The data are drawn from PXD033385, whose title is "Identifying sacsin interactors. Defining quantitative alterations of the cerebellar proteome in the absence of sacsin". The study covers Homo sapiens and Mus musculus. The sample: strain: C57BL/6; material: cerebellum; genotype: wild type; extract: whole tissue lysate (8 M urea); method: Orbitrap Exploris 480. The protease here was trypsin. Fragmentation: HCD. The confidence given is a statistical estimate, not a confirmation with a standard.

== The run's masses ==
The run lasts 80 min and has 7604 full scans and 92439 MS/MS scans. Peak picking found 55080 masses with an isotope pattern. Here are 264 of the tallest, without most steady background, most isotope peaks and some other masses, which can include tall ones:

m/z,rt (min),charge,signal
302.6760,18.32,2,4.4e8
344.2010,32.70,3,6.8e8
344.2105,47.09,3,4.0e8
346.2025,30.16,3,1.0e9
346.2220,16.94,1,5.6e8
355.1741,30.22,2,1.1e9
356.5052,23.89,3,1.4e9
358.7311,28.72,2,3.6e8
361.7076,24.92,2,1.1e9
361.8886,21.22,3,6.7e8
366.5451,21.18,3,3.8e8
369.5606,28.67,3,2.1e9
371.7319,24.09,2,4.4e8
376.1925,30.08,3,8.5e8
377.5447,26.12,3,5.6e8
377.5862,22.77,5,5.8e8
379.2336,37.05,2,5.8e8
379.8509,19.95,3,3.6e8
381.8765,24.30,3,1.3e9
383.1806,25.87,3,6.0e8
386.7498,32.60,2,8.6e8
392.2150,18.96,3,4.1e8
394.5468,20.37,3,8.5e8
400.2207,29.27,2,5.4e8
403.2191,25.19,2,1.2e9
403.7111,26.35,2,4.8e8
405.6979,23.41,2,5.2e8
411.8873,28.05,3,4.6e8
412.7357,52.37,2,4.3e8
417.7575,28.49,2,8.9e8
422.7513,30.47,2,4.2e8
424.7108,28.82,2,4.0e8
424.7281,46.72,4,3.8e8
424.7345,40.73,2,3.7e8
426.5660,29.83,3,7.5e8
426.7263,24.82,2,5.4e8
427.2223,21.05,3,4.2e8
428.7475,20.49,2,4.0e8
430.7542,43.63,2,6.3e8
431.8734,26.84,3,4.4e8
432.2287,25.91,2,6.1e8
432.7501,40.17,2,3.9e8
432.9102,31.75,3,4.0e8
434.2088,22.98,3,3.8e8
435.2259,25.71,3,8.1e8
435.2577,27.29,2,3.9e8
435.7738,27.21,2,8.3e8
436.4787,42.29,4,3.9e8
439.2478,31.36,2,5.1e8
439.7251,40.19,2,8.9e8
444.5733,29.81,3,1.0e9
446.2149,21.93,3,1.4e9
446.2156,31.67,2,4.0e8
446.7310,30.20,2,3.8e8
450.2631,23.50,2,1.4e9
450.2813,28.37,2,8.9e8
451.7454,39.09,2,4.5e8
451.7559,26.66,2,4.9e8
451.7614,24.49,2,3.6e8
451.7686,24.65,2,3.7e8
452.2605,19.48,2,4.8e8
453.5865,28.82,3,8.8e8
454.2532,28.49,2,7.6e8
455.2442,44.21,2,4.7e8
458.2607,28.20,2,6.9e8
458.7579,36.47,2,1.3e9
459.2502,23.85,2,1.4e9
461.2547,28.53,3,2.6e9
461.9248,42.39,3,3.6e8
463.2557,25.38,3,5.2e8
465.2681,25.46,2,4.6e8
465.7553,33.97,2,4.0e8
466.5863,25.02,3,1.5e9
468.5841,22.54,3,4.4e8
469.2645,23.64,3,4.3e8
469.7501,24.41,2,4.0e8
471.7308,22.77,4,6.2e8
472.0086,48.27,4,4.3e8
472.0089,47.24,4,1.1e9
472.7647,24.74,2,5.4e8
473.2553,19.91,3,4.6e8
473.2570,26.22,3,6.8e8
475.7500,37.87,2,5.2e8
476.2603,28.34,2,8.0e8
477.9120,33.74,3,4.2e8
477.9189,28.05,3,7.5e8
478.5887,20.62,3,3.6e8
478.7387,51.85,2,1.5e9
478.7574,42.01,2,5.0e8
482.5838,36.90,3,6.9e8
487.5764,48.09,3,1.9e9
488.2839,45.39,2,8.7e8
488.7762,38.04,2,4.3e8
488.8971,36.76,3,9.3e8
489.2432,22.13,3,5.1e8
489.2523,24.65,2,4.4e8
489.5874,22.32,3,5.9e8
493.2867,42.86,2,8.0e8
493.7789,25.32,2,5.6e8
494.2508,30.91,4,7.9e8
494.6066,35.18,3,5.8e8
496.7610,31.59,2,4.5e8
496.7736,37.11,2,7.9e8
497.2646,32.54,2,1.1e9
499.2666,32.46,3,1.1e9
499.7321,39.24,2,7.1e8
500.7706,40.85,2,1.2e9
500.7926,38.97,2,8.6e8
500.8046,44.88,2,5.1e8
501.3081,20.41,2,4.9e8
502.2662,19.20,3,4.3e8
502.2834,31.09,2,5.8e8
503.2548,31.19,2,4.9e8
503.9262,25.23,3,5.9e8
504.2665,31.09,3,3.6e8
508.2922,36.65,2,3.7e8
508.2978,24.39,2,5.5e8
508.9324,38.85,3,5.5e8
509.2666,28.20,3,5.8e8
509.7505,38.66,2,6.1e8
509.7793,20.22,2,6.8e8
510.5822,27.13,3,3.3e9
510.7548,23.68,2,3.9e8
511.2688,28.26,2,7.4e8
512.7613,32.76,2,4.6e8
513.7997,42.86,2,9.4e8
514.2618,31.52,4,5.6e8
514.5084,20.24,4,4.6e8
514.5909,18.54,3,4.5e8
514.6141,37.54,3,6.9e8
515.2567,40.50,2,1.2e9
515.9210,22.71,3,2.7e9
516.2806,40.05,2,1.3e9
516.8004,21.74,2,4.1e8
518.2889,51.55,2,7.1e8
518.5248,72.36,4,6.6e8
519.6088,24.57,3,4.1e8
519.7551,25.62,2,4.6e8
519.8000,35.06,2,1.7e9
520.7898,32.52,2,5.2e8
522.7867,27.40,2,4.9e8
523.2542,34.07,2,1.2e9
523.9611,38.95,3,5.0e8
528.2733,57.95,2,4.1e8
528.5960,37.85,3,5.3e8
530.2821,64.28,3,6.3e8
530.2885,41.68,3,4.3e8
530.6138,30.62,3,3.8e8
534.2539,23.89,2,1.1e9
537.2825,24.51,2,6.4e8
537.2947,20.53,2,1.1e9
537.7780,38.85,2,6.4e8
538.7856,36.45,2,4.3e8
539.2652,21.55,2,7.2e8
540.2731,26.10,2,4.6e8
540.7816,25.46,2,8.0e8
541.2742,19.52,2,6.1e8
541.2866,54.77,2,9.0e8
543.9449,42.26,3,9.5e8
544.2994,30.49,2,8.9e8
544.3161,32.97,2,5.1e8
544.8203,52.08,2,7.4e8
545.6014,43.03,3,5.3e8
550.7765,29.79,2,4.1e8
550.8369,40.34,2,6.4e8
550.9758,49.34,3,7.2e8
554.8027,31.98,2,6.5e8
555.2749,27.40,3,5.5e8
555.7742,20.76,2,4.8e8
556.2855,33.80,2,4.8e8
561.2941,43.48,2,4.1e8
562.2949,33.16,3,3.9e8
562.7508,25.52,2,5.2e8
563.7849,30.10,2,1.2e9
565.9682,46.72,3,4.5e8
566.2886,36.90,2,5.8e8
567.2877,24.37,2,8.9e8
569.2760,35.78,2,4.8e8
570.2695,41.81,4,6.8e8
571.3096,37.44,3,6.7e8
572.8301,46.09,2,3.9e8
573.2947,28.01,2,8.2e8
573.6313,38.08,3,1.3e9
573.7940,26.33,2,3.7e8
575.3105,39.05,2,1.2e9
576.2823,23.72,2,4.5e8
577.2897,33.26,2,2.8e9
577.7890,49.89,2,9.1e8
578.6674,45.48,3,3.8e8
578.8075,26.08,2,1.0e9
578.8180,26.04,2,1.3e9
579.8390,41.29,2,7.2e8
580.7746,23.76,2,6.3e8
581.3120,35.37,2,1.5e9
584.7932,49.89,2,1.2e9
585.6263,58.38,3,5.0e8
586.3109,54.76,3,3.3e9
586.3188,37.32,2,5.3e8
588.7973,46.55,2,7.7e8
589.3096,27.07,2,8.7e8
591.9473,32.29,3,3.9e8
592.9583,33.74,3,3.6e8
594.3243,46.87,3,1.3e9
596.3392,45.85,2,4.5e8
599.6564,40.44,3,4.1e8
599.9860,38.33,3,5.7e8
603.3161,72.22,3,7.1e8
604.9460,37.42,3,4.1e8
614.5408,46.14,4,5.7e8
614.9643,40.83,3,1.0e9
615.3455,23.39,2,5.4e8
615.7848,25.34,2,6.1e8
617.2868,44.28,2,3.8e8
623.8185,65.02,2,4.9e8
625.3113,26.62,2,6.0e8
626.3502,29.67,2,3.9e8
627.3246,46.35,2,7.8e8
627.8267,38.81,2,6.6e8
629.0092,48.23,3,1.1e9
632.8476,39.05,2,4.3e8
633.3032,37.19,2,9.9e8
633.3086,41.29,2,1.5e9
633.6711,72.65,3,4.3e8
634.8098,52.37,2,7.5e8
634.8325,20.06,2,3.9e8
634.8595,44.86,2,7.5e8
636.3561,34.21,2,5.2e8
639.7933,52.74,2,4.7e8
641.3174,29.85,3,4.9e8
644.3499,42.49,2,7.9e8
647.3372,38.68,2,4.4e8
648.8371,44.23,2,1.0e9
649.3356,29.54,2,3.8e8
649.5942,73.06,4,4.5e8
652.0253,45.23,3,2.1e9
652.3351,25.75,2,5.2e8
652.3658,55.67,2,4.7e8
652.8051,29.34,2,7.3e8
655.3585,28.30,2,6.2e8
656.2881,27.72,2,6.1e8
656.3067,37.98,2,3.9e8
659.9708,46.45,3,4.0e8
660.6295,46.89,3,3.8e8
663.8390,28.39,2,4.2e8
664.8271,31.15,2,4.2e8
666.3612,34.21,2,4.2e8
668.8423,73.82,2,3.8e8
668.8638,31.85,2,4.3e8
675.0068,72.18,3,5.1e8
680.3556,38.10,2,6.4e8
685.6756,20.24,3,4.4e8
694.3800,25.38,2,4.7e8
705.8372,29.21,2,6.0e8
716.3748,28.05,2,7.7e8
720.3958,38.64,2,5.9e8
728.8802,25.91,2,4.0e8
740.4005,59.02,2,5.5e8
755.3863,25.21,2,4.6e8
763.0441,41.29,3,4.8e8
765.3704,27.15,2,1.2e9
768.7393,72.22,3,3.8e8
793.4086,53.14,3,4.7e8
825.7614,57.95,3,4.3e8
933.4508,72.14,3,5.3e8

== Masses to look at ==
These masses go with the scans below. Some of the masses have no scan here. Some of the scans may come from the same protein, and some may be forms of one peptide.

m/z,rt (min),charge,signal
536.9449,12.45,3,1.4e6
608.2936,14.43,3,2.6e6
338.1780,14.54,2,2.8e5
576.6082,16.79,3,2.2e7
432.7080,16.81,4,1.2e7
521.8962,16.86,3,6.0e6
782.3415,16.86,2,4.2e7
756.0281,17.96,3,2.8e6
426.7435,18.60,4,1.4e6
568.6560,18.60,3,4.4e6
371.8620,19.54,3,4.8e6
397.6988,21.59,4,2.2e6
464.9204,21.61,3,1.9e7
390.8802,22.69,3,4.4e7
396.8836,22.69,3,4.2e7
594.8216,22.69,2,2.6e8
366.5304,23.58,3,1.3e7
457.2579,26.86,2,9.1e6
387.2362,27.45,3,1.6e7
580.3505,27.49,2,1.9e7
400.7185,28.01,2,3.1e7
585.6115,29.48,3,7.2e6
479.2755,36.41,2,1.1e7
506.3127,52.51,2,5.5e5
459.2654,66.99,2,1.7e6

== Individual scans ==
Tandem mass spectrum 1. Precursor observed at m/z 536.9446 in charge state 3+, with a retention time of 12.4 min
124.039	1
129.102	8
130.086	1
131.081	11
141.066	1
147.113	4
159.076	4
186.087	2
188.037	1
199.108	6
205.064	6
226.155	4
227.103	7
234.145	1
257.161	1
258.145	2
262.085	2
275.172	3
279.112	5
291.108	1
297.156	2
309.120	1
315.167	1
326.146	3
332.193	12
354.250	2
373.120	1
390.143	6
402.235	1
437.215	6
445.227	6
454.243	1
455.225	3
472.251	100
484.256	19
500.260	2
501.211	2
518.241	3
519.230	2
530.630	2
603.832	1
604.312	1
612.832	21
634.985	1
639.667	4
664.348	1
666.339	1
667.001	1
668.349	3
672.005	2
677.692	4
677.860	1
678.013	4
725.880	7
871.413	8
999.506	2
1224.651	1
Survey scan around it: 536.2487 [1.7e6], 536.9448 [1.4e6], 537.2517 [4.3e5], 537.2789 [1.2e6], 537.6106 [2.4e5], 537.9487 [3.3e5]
Sequence: SAPEPKKPEENPASK
Confidence: very strong
Assignments:
  129.102 y1-H2O
  130.086 y1-NH3
  131.081 a2
  141.066 b2-H2O
  147.113 y1
  159.076 b2
  234.145 y2
  297.156 b6-NH3++
  354.250 internal PKK
  402.235 y4
  484.256 y13+++
  500.260 y9++
  603.832 y11-H2O++
  604.312 b11++
  612.832 y11++
  668.349 y12-H2O++
  725.880 y13++
  871.413 y8
  999.506 y9
  1224.651 y11

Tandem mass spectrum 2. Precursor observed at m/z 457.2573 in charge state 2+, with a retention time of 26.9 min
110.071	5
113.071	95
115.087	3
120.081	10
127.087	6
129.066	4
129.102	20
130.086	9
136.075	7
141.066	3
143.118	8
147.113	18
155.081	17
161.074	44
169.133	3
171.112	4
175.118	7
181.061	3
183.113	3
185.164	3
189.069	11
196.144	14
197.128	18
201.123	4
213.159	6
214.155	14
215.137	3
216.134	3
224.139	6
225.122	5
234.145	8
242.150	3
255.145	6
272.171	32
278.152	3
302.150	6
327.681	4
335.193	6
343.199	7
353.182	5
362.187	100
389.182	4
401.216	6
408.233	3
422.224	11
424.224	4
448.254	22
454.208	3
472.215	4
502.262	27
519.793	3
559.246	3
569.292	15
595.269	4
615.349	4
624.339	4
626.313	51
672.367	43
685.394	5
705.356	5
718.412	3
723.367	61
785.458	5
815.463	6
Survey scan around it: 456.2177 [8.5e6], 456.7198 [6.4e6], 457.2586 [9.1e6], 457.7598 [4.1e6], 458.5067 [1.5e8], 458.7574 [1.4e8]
Sequence: QLGLTEPR
Confidence: very strong
Assignments:
  175.118 y1
  214.155 a2
  224.139 b2-H2O
  225.122 b2-NH3
  242.150 b2
  255.145 y2-NH3
  272.171 y2
  327.681 y6-H2O++
  401.216 y3
  448.254 precursor-H2O++
  502.262 y4
  615.349 y5
  624.339 b6-H2O
  672.367 y6
  785.458 y7
Looks chimeric with: GMPGFSTSK (2+, m/z 456.22): y1 147.113, b2 189.069, y2 234.145, y3 335.193, y4 422.224, y5 569.292, y6 626.313, y7 723.367

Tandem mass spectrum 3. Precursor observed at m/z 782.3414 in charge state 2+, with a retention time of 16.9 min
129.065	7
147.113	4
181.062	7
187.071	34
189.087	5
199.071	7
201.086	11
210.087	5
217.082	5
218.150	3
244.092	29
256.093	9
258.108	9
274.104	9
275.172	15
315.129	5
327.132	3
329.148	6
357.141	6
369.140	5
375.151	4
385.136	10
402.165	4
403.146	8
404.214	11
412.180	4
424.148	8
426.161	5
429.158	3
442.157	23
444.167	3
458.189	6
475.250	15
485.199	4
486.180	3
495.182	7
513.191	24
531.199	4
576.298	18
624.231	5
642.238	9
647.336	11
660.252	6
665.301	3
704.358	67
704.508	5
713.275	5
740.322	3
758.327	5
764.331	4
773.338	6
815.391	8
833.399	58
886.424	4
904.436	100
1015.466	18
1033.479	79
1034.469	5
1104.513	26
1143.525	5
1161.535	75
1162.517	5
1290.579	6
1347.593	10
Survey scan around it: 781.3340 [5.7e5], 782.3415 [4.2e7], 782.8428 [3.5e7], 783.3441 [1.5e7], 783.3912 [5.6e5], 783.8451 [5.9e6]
Sequence: ESGEGAEAEGATAEGAK
Confidence: very strong
Assignments:
  129.065 internal GA
  147.113 y1
  187.071 internal GE
  189.087 a2
  199.071 b2-H2O
  201.086 internal AE
  217.082 b2
  218.150 y2
  244.092 internal GEG
  256.093 b3-H2O
  258.108 internal EGA
  274.104 b3
  275.172 y3
  315.129 internal GEGA
  329.148 internal GAEA
  375.151 a4
  385.136 b4-H2O
  403.146 b4
  404.214 y4
  442.157 b5-H2O
  475.250 y5
  513.191 b6-H2O
  531.199 b6
  576.298 y6
  642.238 b7-H2O
  647.336 y7
  660.252 b7
  665.301 y15-H2O++
  704.358 y8
  713.275 b8-H2O
  773.338 precursor-H2O++
  815.391 y9-H2O
  833.399 y9
  886.424 y10-H2O
  904.436 y10
  1015.466 y11-H2O
  1033.479 y11
  1104.513 y12
  1143.525 y13-H2O
  1161.535 y13
  1290.579 y14
  1347.593 y15

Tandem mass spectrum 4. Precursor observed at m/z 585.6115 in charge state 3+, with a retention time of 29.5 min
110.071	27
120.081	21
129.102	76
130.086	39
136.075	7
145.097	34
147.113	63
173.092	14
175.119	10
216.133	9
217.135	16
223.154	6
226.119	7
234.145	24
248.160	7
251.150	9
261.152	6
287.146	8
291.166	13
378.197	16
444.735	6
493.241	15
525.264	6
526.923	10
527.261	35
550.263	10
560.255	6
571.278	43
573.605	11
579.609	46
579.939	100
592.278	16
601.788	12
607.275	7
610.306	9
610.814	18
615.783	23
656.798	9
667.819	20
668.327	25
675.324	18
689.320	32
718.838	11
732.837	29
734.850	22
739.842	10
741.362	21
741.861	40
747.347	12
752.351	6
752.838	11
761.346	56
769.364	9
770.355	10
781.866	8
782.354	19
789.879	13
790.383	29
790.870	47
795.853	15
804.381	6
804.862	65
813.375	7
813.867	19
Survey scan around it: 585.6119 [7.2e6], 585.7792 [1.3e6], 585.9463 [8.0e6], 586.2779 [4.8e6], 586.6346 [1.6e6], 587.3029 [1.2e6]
Sequence: (carb)-SRGVEAARDNMFSGSK
Confidence: moderate
Assignments:
  120.081 Imm-F
  129.102 y1-H2O
  130.086 y1-NH3
  147.113 y1
  216.133 y2-H2O
  234.145 y2
  287.146 b2
  291.166 y3
  378.197 y4
  493.241 b9++
  525.264 y5
  550.263 b10++
  579.609 precursor-H2O+++
  579.939 precursor-NH3+++
  592.278 y11++
  607.275 b11-NH3++
  615.783 b11++
  656.798 y12++
  689.320 b12++
  732.837 b13++
  734.850 y14++
  752.351 y7-H2O
  752.838 b14-NH3++
  761.346 b14++
  770.355 y7
  795.853 b15-H2O++
  804.381 y15-NH3++
  804.862 b15++

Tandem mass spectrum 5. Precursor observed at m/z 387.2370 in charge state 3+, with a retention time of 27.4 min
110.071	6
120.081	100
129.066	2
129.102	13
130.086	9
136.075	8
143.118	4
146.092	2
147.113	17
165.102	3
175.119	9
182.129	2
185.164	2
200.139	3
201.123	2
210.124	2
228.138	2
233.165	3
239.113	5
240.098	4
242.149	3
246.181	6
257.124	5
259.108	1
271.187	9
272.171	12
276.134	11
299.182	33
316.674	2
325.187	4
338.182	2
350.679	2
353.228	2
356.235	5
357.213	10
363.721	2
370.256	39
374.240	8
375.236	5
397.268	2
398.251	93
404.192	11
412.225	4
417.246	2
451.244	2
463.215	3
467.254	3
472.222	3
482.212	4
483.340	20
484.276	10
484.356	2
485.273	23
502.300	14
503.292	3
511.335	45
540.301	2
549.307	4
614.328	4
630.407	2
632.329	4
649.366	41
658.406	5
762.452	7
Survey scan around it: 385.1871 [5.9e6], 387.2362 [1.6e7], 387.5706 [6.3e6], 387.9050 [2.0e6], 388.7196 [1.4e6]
Sequence: RAAVLFQQVK
Confidence: very strong
Assignments:
  120.081 Imm-F
  129.102 y1-H2O
  130.086 y1-NH3
  147.113 y1
  242.149 internal AAV
  246.181 y2
  257.124 internal QQ
  271.187 a3
  276.134 internal FQ
  299.182 b3
  316.674 y5-NH3++
  325.187 y5++
  357.213 y3-NH3
  370.256 a4
  374.240 y3
  398.251 b4
  404.192 internal FQQ
  483.340 a5
  485.273 y4-NH3
  502.300 y4
  511.335 b5
  630.407 a6
  649.366 y5
  658.406 b6
  762.452 y6

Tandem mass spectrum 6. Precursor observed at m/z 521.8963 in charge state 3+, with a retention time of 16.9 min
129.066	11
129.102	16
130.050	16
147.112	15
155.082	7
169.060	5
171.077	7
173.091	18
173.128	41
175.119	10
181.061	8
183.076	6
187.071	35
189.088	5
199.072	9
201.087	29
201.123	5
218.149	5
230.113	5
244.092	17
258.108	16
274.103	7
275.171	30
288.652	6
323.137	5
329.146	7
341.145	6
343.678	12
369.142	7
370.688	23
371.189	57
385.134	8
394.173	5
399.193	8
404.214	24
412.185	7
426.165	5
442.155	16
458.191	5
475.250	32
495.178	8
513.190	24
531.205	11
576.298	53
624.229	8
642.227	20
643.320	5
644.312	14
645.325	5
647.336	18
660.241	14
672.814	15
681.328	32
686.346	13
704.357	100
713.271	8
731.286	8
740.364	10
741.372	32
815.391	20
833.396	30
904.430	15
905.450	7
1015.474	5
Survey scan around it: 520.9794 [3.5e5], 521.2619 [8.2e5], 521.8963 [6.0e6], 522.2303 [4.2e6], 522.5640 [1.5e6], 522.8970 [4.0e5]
The same neutral mass as scan 3, in a different charge state and at about the same time. Recurring here: that scan's y3, y4, y5, y6, y7, y8, y9 and y10.
Sequence: ESGEGAEAEGATAEGAK
Confidence: very strong
Assignments:
  129.066 internal GA
  129.102 y1-H2O
  147.112 y1
  155.082 internal AT-H2O
  169.060 internal GE-H2O
  173.091 internal AT
  183.076 internal AE-H2O
  187.071 internal GE
  189.088 a2
  199.072 b2-H2O
  201.087 internal AE
  201.123 y2-NH3
  218.149 y2
  230.113 internal GAT
  244.092 internal GEG
  258.108 internal EGA
  274.103 b3
  275.171 y3
  288.652 y6++
  329.146 internal GAEA
  343.678 y8-H2O++
  385.134 b4-H2O
  404.214 y4
  442.155 b5-H2O
  475.250 y5
  513.190 b6-H2O
  531.205 b6
  576.298 y6
  647.336 y7
  660.241 b7
  686.346 y8-H2O
  704.357 y8
  713.271 b8-H2O
  731.286 b8
  815.391 y9-H2O
  833.396 y9
  904.430 y10
  1015.474 y11-H2O

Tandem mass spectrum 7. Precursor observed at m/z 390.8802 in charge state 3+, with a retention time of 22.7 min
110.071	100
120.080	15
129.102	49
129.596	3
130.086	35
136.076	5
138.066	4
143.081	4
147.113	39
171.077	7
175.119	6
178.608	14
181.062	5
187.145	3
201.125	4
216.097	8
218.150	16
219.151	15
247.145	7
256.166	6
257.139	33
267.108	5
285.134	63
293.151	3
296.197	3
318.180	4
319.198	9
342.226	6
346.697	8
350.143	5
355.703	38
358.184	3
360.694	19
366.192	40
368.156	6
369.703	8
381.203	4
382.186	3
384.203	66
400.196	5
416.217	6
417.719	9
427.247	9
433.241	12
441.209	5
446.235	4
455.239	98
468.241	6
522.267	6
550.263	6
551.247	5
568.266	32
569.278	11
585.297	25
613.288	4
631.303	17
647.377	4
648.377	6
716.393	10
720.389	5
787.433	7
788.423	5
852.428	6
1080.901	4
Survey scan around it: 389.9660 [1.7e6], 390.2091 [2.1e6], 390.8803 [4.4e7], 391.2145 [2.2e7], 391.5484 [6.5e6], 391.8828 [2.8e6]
Sequence: HFVALST(-h2o)NTAK
Confidence: weak
Runners-up: HFVALS(-h2o)TNTAK - very weak
Same sequence; the site is what is uncertain.
Assignments, taking the likeliest candidate:
  110.071 Imm-H
  120.080 Imm-F
  129.102 y1-H2O
  130.086 y1-NH3
  143.081 internal ST(-h2o)-CO
  147.113 y1
  171.077 internal ST(-h2o)
  201.125 y2-NH3
  216.097 internal NT
  218.150 y2
  219.151 internal FV-CO
  247.145 internal FV
  257.139 a2
  285.134 b2
  293.151 y6-H2O++
  318.180 internal FVA
  319.198 y3
  360.694 b7-H2O++
  366.192 b3-H2O
  369.703 b7++
  384.203 b3
  416.217 y4-NH3
  417.719 b8-H2O++
  427.247 a4
  433.241 y4
  455.239 b4
  468.241 b9-H2O++
  585.297 y6-H2O
  716.393 y7
  720.389 b7-H2O
  787.433 y8
  852.428 b8

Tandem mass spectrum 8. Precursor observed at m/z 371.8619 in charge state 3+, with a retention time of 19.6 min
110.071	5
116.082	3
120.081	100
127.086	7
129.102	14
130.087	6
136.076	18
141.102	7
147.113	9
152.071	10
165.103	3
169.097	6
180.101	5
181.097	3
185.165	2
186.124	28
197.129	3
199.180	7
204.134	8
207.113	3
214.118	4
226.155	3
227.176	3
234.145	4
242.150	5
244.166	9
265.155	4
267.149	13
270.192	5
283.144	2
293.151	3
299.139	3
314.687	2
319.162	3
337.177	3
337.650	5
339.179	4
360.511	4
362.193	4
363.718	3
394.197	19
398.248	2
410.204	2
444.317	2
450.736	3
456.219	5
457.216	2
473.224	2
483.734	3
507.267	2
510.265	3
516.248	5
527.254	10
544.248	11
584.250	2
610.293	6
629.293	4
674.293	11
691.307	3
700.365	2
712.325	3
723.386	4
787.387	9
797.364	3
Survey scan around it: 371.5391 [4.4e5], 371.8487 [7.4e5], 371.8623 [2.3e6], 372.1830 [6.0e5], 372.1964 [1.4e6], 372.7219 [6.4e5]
Sequence: NVILM(ox)AHDGK
Confidence: very strong
Assignments:
  110.071 Imm-H
  129.102 y1-H2O
  130.087 y1-NH3
  147.113 y1
  186.124 a2
  204.134 y2
  214.118 b2
  319.162 y3
  337.650 y6++
  362.193 y7-CH4SO++
  394.197 y7++
  450.736 y8++
  456.219 y4
  527.254 y5
  610.293 y6-CH4SO
  674.293 y6
  787.387 y7

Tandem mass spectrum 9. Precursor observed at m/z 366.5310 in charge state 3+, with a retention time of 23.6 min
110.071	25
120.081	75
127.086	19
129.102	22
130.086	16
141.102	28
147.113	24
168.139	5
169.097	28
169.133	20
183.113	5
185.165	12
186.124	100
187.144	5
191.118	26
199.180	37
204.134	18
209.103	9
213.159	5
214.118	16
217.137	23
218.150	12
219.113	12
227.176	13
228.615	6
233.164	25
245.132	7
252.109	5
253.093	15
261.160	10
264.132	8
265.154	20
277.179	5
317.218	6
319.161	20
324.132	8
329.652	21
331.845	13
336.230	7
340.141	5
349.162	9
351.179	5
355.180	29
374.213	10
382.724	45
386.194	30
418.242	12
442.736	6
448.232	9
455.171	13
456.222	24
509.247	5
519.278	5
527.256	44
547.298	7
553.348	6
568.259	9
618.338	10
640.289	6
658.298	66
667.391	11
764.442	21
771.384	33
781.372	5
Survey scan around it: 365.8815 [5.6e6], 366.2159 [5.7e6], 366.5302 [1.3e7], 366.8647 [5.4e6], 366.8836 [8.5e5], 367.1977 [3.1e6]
Against scan 8, this peptide measures about 15.99 Da lighter. Shared peaks include scan 8's b2, y1, y2, y3, y4 and y5. Shifted by that mass, divided by the ion's charge: scan 8's y6 to 658.298, y6++ to 329.652, y7 to 771.384, y7++ to 386.194, y8++ to 442.736.
Sequence: NVILMAHDGK
Confidence: very strong
Assignments:
  110.071 Imm-H
  129.102 y1-H2O
  130.086 y1-NH3
  147.113 y1
  185.165 internal VI-CO
  186.124 a2
  199.180 internal IL-CO
  204.134 y2
  209.103 internal AH
  213.159 internal VI
  214.118 b2
  217.137 internal LM-CO
  227.176 internal IL
  228.615 y4++
  245.132 internal LM
  253.093 internal HD
  264.132 y5++
  319.161 y3
  324.132 internal AHD
  329.652 y6++
  386.194 y7++
  442.736 y8++
  455.171 internal MAHD
  456.222 y4
  509.247 y5-H2O
  527.256 y5
  640.289 y6-H2O
  658.298 y6
  771.384 y7
Looks chimeric with: IFAPNHVVAK (3+, m/z 365.88): y2 218.150, b2 261.160, y3 317.218, y5 553.348, y6 667.391, y7 764.442

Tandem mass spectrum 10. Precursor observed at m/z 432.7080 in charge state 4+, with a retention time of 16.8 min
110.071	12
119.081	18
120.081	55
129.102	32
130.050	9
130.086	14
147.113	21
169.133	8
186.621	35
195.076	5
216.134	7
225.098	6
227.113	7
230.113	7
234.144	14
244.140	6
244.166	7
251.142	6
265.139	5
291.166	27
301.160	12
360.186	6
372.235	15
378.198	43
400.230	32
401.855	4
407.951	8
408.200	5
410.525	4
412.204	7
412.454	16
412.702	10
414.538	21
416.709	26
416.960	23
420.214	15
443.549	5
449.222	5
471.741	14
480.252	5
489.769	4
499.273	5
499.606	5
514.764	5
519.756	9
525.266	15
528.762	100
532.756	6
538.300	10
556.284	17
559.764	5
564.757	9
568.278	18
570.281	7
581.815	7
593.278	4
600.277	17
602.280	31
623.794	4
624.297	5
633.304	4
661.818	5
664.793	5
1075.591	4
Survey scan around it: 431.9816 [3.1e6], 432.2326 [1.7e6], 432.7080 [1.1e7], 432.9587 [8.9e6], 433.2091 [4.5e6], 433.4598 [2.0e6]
Sequence: SRGVEAARDNM(ox)FSGSK
Confidence: very strong
Assignments:
  120.081 Imm-F
  129.102 y1-H2O
  130.086 y1-NH3
  147.113 y1
  216.134 y2-H2O
  227.113 b2-NH3
  234.144 y2
  244.140 b2
  265.139 b5++
  291.166 y3
  301.160 b3
  360.186 y4-H2O
  372.235 a4
  378.198 y4
  400.230 b4
  401.855 b11+++
  416.709 precursor-CH4SO++++
  416.960 precursor-CH4SO++++ isotope
  471.741 b9++
  519.756 b10-H2O++
  525.266 y5
  528.762 b10++
  532.756 y10-CH4SO++
  564.757 y10++
  568.278 y11-CH4SO++
  593.278 b11-H2O++
  600.277 y11++
  602.280 b11++
  664.793 y12++

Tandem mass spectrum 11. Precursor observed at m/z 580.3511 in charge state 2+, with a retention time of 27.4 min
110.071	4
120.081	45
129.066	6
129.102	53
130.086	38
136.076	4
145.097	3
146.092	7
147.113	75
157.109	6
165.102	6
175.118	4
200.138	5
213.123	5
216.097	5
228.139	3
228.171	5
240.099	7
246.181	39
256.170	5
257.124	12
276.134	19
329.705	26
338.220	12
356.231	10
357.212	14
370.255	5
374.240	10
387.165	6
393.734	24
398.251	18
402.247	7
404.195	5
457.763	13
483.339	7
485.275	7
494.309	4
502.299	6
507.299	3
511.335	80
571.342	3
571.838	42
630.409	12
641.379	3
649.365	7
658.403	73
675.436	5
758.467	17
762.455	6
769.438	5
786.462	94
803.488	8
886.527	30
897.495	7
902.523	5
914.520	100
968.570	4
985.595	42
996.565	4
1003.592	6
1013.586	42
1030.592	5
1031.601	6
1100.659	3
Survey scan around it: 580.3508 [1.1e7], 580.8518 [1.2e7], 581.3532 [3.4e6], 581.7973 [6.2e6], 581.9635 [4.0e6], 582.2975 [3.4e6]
The same neutral mass as scan 5, in a different charge state and at about the same time. The peaks in common include scan 5's b5, b6, y1, y2, y3, y4, y5 and y6.
Sequence: RAAVLFQQVK
Confidence: very strong
Assignments:
  120.081 Imm-F
  129.102 y1-H2O
  130.086 y1-NH3
  147.113 y1
  228.171 y2-H2O
  246.181 y2
  256.170 b5++
  257.124 internal QQ
  276.134 internal FQ
  329.705 b6++
  356.231 y3-H2O
  357.212 y3-NH3
  370.255 a4
  374.240 y3
  393.734 b7++
  398.251 b4
  404.195 internal FQQ
  457.763 b8++
  483.339 a5
  485.275 y4-NH3
  494.309 b5-NH3
  502.299 y4
  507.299 b9++
  511.335 b5
  571.342 precursor-H2O++
  571.838 precursor-NH3++
  630.409 a6
  641.379 b6-NH3
  649.365 y5
  658.403 b6
  758.467 a7
  762.455 y6
  769.438 b7-NH3
  786.462 b7
  886.527 a8
  897.495 b8-NH3
  914.520 b8
  985.595 a9
  996.565 b9-NH3
  1003.592 y9
  1013.586 b9

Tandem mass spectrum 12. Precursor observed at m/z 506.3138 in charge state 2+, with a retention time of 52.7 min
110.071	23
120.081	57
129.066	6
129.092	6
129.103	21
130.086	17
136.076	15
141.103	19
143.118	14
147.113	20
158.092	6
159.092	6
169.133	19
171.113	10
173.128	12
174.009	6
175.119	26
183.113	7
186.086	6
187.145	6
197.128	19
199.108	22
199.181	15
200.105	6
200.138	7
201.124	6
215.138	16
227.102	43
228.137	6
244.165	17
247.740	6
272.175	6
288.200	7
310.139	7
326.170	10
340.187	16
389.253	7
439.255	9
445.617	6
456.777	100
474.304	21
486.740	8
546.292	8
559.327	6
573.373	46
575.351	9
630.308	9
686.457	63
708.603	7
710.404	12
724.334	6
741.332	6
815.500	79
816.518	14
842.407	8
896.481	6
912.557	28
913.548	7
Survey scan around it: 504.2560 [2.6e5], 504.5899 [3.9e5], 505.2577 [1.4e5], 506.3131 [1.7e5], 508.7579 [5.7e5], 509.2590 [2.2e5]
Sequence: VPEIVSVLR
Confidence: very strong
Assignments:
  158.092 y1-NH3
  169.133 a2
  175.119 y1
  197.128 b2
  199.108 internal PE-CO
  227.102 internal PE
  288.200 y2
  326.170 b3
  340.187 internal PEI
  439.255 b4
  456.777 y8++
  474.304 y4
  573.373 y5
  686.457 y6
  815.500 y7
  912.557 y8

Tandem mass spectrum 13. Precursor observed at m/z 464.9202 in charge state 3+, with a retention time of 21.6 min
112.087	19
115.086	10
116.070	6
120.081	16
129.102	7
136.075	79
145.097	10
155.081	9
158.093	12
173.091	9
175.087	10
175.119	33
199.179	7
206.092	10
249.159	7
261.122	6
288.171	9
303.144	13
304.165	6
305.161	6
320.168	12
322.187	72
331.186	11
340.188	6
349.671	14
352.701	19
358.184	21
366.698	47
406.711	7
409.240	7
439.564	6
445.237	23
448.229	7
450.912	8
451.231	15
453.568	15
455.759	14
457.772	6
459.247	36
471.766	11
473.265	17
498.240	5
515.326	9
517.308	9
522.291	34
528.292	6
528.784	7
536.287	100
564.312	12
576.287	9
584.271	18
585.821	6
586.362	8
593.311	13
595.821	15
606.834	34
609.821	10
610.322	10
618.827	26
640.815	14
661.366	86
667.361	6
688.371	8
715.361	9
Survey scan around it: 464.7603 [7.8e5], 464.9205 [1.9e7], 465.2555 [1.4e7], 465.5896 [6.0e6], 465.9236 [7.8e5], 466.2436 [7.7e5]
Sequence: YRQQRPLEFR
Confidence: very strong
Assignments:
  112.087 Imm-R-NH3
  120.081 Imm-F
  136.075 Imm-Y
  158.093 y1-NH3
  175.119 y1
  303.144 b2-NH3
  305.161 y2-NH3
  320.168 b2
  322.187 y2
  331.186 y5++
  340.188 internal PLE
  358.184 b5-NH3++
  366.698 b5++
  406.711 b6-NH3++
  409.240 y6++
  448.229 b3
  451.231 y3
  459.247 precursor-NH3+++
  471.766 b7++
  473.265 y7++
  528.292 y8-H2O++
  528.784 y8-NH3++
  536.287 b8++
  564.312 y4
  576.287 b4
  606.834 y9-NH3++
  609.821 b9++
  610.322 b9++ isotope
  661.366 y5
  715.361 b5-NH3

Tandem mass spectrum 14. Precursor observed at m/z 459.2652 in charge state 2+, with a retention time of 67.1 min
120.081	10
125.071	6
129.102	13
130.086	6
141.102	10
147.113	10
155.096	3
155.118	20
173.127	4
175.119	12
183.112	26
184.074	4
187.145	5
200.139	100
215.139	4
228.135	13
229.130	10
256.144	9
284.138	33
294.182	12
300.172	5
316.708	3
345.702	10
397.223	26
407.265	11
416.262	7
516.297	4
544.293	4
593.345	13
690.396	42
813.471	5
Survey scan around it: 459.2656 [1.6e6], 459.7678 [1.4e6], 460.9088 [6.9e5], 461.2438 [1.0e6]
Sequence: NLPWLFK
Confidence: very strong
Assignments:
  120.081 Imm-F
  129.102 y1-H2O
  130.086 y1-NH3
  147.113 y1
  200.139 a2
  228.135 b2
  256.144 internal PW-CO
  284.138 internal PW
  294.182 y2
  300.172 internal WL
  345.702 y5++
  397.223 internal LPW
  407.265 y3
  544.293 internal PWLF
  593.345 y4
  690.396 y5

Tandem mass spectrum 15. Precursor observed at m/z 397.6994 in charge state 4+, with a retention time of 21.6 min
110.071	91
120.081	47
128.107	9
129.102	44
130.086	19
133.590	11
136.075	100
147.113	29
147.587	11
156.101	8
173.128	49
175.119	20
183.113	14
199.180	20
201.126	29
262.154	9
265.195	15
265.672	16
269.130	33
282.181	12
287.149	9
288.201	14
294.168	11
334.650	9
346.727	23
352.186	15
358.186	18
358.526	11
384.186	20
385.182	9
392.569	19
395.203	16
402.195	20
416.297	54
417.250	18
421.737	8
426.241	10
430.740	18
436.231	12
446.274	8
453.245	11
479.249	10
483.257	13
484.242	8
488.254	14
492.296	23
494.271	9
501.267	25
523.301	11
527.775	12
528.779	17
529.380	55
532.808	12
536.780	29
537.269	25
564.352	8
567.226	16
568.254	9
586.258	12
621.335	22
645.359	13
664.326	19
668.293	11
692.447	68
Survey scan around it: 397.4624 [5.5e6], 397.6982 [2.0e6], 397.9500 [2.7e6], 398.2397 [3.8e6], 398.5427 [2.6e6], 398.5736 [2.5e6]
Sequence: RHQDMFQDLNRK
Confidence: very strong
Assignments:
  110.071 Imm-H
  120.081 Imm-F
  129.102 y1-H2O
  130.086 y1-NH3
  147.113 y1
  147.587 b2++
  265.672 y4++
  269.130 b4++
  294.168 b2
  334.650 b5++
  668.293 b5
Looks chimeric with: KGDTVYILRK (3+, m/z 398.24): b4 402.195, y3 416.297, b5 501.267, y4 529.380, b6 664.326, y5 692.447

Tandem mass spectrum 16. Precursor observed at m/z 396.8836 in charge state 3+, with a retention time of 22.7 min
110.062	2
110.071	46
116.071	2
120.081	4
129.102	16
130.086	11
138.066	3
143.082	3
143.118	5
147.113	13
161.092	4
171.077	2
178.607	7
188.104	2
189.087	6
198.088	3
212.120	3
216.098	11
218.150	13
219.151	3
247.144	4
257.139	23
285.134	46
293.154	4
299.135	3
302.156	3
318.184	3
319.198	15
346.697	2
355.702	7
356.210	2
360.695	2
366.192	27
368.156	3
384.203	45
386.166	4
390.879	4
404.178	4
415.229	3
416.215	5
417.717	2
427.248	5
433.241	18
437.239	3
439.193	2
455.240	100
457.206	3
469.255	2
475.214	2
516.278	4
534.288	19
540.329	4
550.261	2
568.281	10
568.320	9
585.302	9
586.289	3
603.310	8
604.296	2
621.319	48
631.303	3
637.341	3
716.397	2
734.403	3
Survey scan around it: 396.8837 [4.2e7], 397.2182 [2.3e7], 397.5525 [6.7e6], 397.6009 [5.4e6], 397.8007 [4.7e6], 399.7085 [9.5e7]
Sequence: HFVALSTNTAK
Confidence: very strong
Assignments:
  110.071 Imm-H
  120.081 Imm-F
  129.102 y1-H2O
  130.086 y1-NH3
  147.113 y1
  161.092 internal ST-CO
  171.077 internal ST-H2O
  188.104 internal TN-CO
  189.087 internal ST
  198.088 internal TN-H2O
  216.098 internal TN
  218.150 y2
  219.151 internal FV-CO
  247.144 internal FV
  257.139 a2
  285.134 b2
  302.156 y6-H2O++
  318.184 internal FVA
  319.198 y3
  356.210 a3
  366.192 b3-H2O
  384.203 b3
  390.879 precursor-H2O+++
  404.178 internal STNT
  415.229 y4-H2O
  416.215 y4-NH3
  427.248 a4
  433.241 y4
  455.240 b4
  516.278 y5-H2O
  534.288 y5
  540.329 a5
  568.320 b5
  603.310 y6-H2O
  604.296 y6-NH3
  621.319 y6
  637.341 b6-H2O
  716.397 y7-H2O
  734.403 y7

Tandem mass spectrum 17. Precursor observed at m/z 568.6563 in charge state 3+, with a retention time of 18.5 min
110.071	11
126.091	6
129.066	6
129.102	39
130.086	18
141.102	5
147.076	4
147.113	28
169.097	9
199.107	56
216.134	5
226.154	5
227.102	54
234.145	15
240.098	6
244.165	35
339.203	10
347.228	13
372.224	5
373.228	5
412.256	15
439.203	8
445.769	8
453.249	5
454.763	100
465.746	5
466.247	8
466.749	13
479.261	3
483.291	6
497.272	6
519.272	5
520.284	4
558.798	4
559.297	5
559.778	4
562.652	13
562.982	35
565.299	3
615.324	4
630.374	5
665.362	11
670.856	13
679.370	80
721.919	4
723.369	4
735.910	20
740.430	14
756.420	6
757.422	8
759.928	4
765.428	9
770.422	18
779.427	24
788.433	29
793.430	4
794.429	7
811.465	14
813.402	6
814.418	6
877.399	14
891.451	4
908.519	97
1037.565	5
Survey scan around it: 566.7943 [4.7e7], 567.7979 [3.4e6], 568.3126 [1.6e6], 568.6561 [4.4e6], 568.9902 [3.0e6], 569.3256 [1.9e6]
Sequence: KGPTRPPRPGTPDLSK
Confidence: strong
Assignments:
  129.102 y1-H2O
  130.086 y1-NH3
  147.113 y1
  169.097 b2-NH3
  216.134 y2-H2O
  234.145 y2
  347.228 y3
  445.769 b8++
  562.652 precursor-H2O+++
  562.982 precursor-NH3+++
  670.856 b13-NH3++
  679.370 b13++
  735.910 b14++
  759.928 y14++
  770.422 b15-H2O++
  779.427 b15++
  788.433 y15++

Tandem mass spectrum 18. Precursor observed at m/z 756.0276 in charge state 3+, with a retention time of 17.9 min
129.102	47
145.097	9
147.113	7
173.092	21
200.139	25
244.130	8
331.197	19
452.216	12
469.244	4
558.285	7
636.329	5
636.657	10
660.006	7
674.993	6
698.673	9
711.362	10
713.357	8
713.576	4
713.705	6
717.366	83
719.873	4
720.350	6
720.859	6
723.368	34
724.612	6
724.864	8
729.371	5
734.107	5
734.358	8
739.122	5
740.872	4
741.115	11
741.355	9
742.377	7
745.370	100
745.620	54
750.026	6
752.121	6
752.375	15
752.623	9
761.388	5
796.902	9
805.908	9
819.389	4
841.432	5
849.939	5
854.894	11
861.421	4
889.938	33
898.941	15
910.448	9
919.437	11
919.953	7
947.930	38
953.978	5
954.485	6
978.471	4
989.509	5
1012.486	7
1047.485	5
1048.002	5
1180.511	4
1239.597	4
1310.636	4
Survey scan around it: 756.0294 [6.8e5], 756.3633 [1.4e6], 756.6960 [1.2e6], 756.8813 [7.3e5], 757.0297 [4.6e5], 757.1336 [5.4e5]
Sequence: TAAKGEATAERPGEAAVASS(ph)PSK
Confidence: weak
Runners-up: TAAKGEATAERPGEAAVAS(ph)SPSK - very weak
Same sequence; the site is what is uncertain.
Assignments, taking the likeliest candidate:
  129.102 y1-H2O
  145.097 a2
  147.113 y1
  173.092 b2
  244.130 b3
  331.197 y3
  558.285 b6
  713.357 b8-NH3
  719.873 y15-H3PO4++
  720.859 b15++
  723.368 precursor-H3PO4+++
  750.026 precursor-H2O+++
  796.902 b17-H2O++
  805.908 b17++
  819.389 y16++
  841.432 b18++
  854.894 y17++
  898.941 y19-H3PO4++
  919.437 y18++
  947.930 y19++
  1047.485 y21++
  1180.511 y12

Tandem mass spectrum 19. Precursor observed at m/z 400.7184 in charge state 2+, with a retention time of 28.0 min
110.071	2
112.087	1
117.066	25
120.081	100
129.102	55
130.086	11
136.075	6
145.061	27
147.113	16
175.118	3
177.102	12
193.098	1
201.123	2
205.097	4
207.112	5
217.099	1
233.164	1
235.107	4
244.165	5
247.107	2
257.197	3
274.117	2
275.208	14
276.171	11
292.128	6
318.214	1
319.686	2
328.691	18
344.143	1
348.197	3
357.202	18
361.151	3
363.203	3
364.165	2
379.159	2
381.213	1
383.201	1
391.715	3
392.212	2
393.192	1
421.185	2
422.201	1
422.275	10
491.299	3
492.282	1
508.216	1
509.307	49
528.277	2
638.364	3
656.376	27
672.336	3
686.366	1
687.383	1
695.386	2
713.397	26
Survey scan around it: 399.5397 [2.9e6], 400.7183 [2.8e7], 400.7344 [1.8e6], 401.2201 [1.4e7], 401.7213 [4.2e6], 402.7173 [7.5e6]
Sequence: SGFSFKK
Confidence: very strong
Assignments:
  117.066 a2
  120.081 Imm-F
  129.102 y1-H2O
  130.086 y1-NH3
  145.061 b2
  147.113 y1
  177.102 internal GF-CO
  205.097 internal GF
  207.112 internal FS-CO
  217.099 internal FS-H2O
  235.107 internal FS
  257.197 y2-H2O
  274.117 b3-H2O
  275.208 y2
  276.171 internal FK
  292.128 b3
  319.686 y5-H2O++
  328.691 y5++
  348.197 y6-H2O++
  357.202 y6++
  361.151 b4-H2O
  363.203 internal SFK
  379.159 b4
  391.715 precursor-H2O++
  422.275 y3
  491.299 y4-H2O
  492.282 y4-NH3
  508.216 b5-H2O
  509.307 y4
  638.364 y5-H2O
  656.376 y5
  695.386 y6-H2O
  713.397 y6

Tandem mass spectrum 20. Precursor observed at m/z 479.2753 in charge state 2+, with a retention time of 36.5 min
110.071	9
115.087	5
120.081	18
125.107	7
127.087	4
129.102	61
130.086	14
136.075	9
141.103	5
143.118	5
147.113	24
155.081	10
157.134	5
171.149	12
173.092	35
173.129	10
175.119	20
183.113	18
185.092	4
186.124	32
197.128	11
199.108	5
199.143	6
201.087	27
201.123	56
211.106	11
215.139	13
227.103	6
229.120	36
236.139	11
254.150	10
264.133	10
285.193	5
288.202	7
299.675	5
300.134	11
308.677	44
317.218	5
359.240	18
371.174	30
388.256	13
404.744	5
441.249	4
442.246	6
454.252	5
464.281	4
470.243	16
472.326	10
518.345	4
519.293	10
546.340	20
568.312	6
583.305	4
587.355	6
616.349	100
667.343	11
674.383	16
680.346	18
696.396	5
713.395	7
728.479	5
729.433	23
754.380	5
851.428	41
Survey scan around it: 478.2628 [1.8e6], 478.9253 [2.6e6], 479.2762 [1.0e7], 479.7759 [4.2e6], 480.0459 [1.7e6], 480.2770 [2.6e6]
Sequence: EVIPMAAVK
Confidence: very strong
Assignments:
  129.102 y1-H2O
  130.086 y1-NH3
  147.113 y1
  201.123 a2
  211.106 b2-H2O
  229.120 b2
  308.677 y6++
  317.218 y3
  371.174 internal PMAA
  388.256 y4
  470.243 internal PMAAV
  519.293 y5
  616.349 y6
  729.433 y7
Looks chimeric with: AEVVGKPSPEFFK (3+, m/z 478.93): b2 201.087, y3 441.249, y5 667.343, y6 754.380, y7 851.428

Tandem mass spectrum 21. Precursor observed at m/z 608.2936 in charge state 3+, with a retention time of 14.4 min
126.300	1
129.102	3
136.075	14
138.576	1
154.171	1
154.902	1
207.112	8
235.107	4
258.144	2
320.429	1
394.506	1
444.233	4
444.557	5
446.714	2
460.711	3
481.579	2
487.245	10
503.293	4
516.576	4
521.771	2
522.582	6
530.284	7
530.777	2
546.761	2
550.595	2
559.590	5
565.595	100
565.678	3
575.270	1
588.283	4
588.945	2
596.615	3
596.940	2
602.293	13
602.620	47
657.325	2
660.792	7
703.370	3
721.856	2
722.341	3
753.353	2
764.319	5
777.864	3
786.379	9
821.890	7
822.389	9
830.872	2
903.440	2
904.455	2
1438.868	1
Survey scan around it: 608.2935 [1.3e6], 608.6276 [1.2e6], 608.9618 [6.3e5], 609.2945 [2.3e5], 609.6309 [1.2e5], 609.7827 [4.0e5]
Sequence: unidentified

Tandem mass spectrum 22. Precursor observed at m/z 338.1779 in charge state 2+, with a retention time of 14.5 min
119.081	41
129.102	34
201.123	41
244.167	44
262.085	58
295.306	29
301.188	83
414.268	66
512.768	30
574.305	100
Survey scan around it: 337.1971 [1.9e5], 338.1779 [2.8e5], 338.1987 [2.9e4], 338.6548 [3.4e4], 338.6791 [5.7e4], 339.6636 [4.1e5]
Sequence: VMGSGPK
Confidence: strong
Assignments:
  129.102 y1-H2O
  244.167 y2
  301.188 y3

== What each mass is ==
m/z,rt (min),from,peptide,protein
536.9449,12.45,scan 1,SAPEPKKPEENPASK,Eif4b
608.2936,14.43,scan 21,unknown,-
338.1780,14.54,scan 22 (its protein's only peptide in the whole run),VMGSGPK,Smg8 (rests on one peptide)
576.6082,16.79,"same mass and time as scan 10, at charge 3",SRGVEAARDNM(ox)FSGSK,Gpi
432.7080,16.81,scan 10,SRGVEAARDNM(ox)FSGSK,Gpi
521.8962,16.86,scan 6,ESGEGAEAEGATAEGAK,Marcks
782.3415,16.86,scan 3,ESGEGAEAEGATAEGAK,Marcks
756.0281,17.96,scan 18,TAAKGEATAERPGEAAVASS(ph)PSK (uncertain),"Marcks, if the peptide is right"
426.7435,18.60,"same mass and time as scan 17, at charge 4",KGPTRPPRPGTPDLSK,Wdr7
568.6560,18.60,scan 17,KGPTRPPRPGTPDLSK,Wdr7
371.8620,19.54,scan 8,NVILM(ox)AHDGK,Wdr7
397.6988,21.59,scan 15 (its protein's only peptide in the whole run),RHQDMFQDLNRK,Adgrb1 (rests on one peptide)
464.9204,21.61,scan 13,YRQQRPLEFR,Mlf2
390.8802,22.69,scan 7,HFVALST(-h2o)NTAK (site uncertain),Gpi
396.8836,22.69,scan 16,HFVALSTNTAK,Gpi
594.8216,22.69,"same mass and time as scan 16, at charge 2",HFVALSTNTAK,Gpi
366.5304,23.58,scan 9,NVILMAHDGK,Wdr7
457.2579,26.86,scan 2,QLGLTEPR,Ephb2
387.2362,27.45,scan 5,RAAVLFQQVK,Wdr7
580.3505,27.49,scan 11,RAAVLFQQVK,Wdr7
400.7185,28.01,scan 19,SGFSFKK,Marcks
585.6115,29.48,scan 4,(carb)-SRGVEAARDNMFSGSK (uncertain),"Gpi, if the peptide is right"
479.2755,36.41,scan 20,EVIPMAAVK,Bcl2l1
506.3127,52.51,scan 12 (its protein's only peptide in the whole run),VPEIVSVLR,Mroh1 (rests on one peptide)
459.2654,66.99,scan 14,NLPWLFK,Xpo5

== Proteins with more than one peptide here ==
- Scans 3, 6 and 19: 2 peptides of Myristoylated alanine-rich C-kinase substrate (Marcks, P26645). These scans cover residues 160-166 and 170-186 of its 309 residues. Scan 18 may belong here too.
- Scans 5, 8, 9, 11 and 17: 3 peptides of WD repeat-containing protein 7 (Wdr7, Q920I9). These scans cover residues 738-747, 916-931 and 1474-1483 of its 1489 residues.
- Scans 7, 10 and 16: 2 peptides of Glucose-6-phosphate isomerase (Gpi, P06745). These scans cover residues 74-89 and 242-252 of its 558 residues. Scan 4 may belong here too.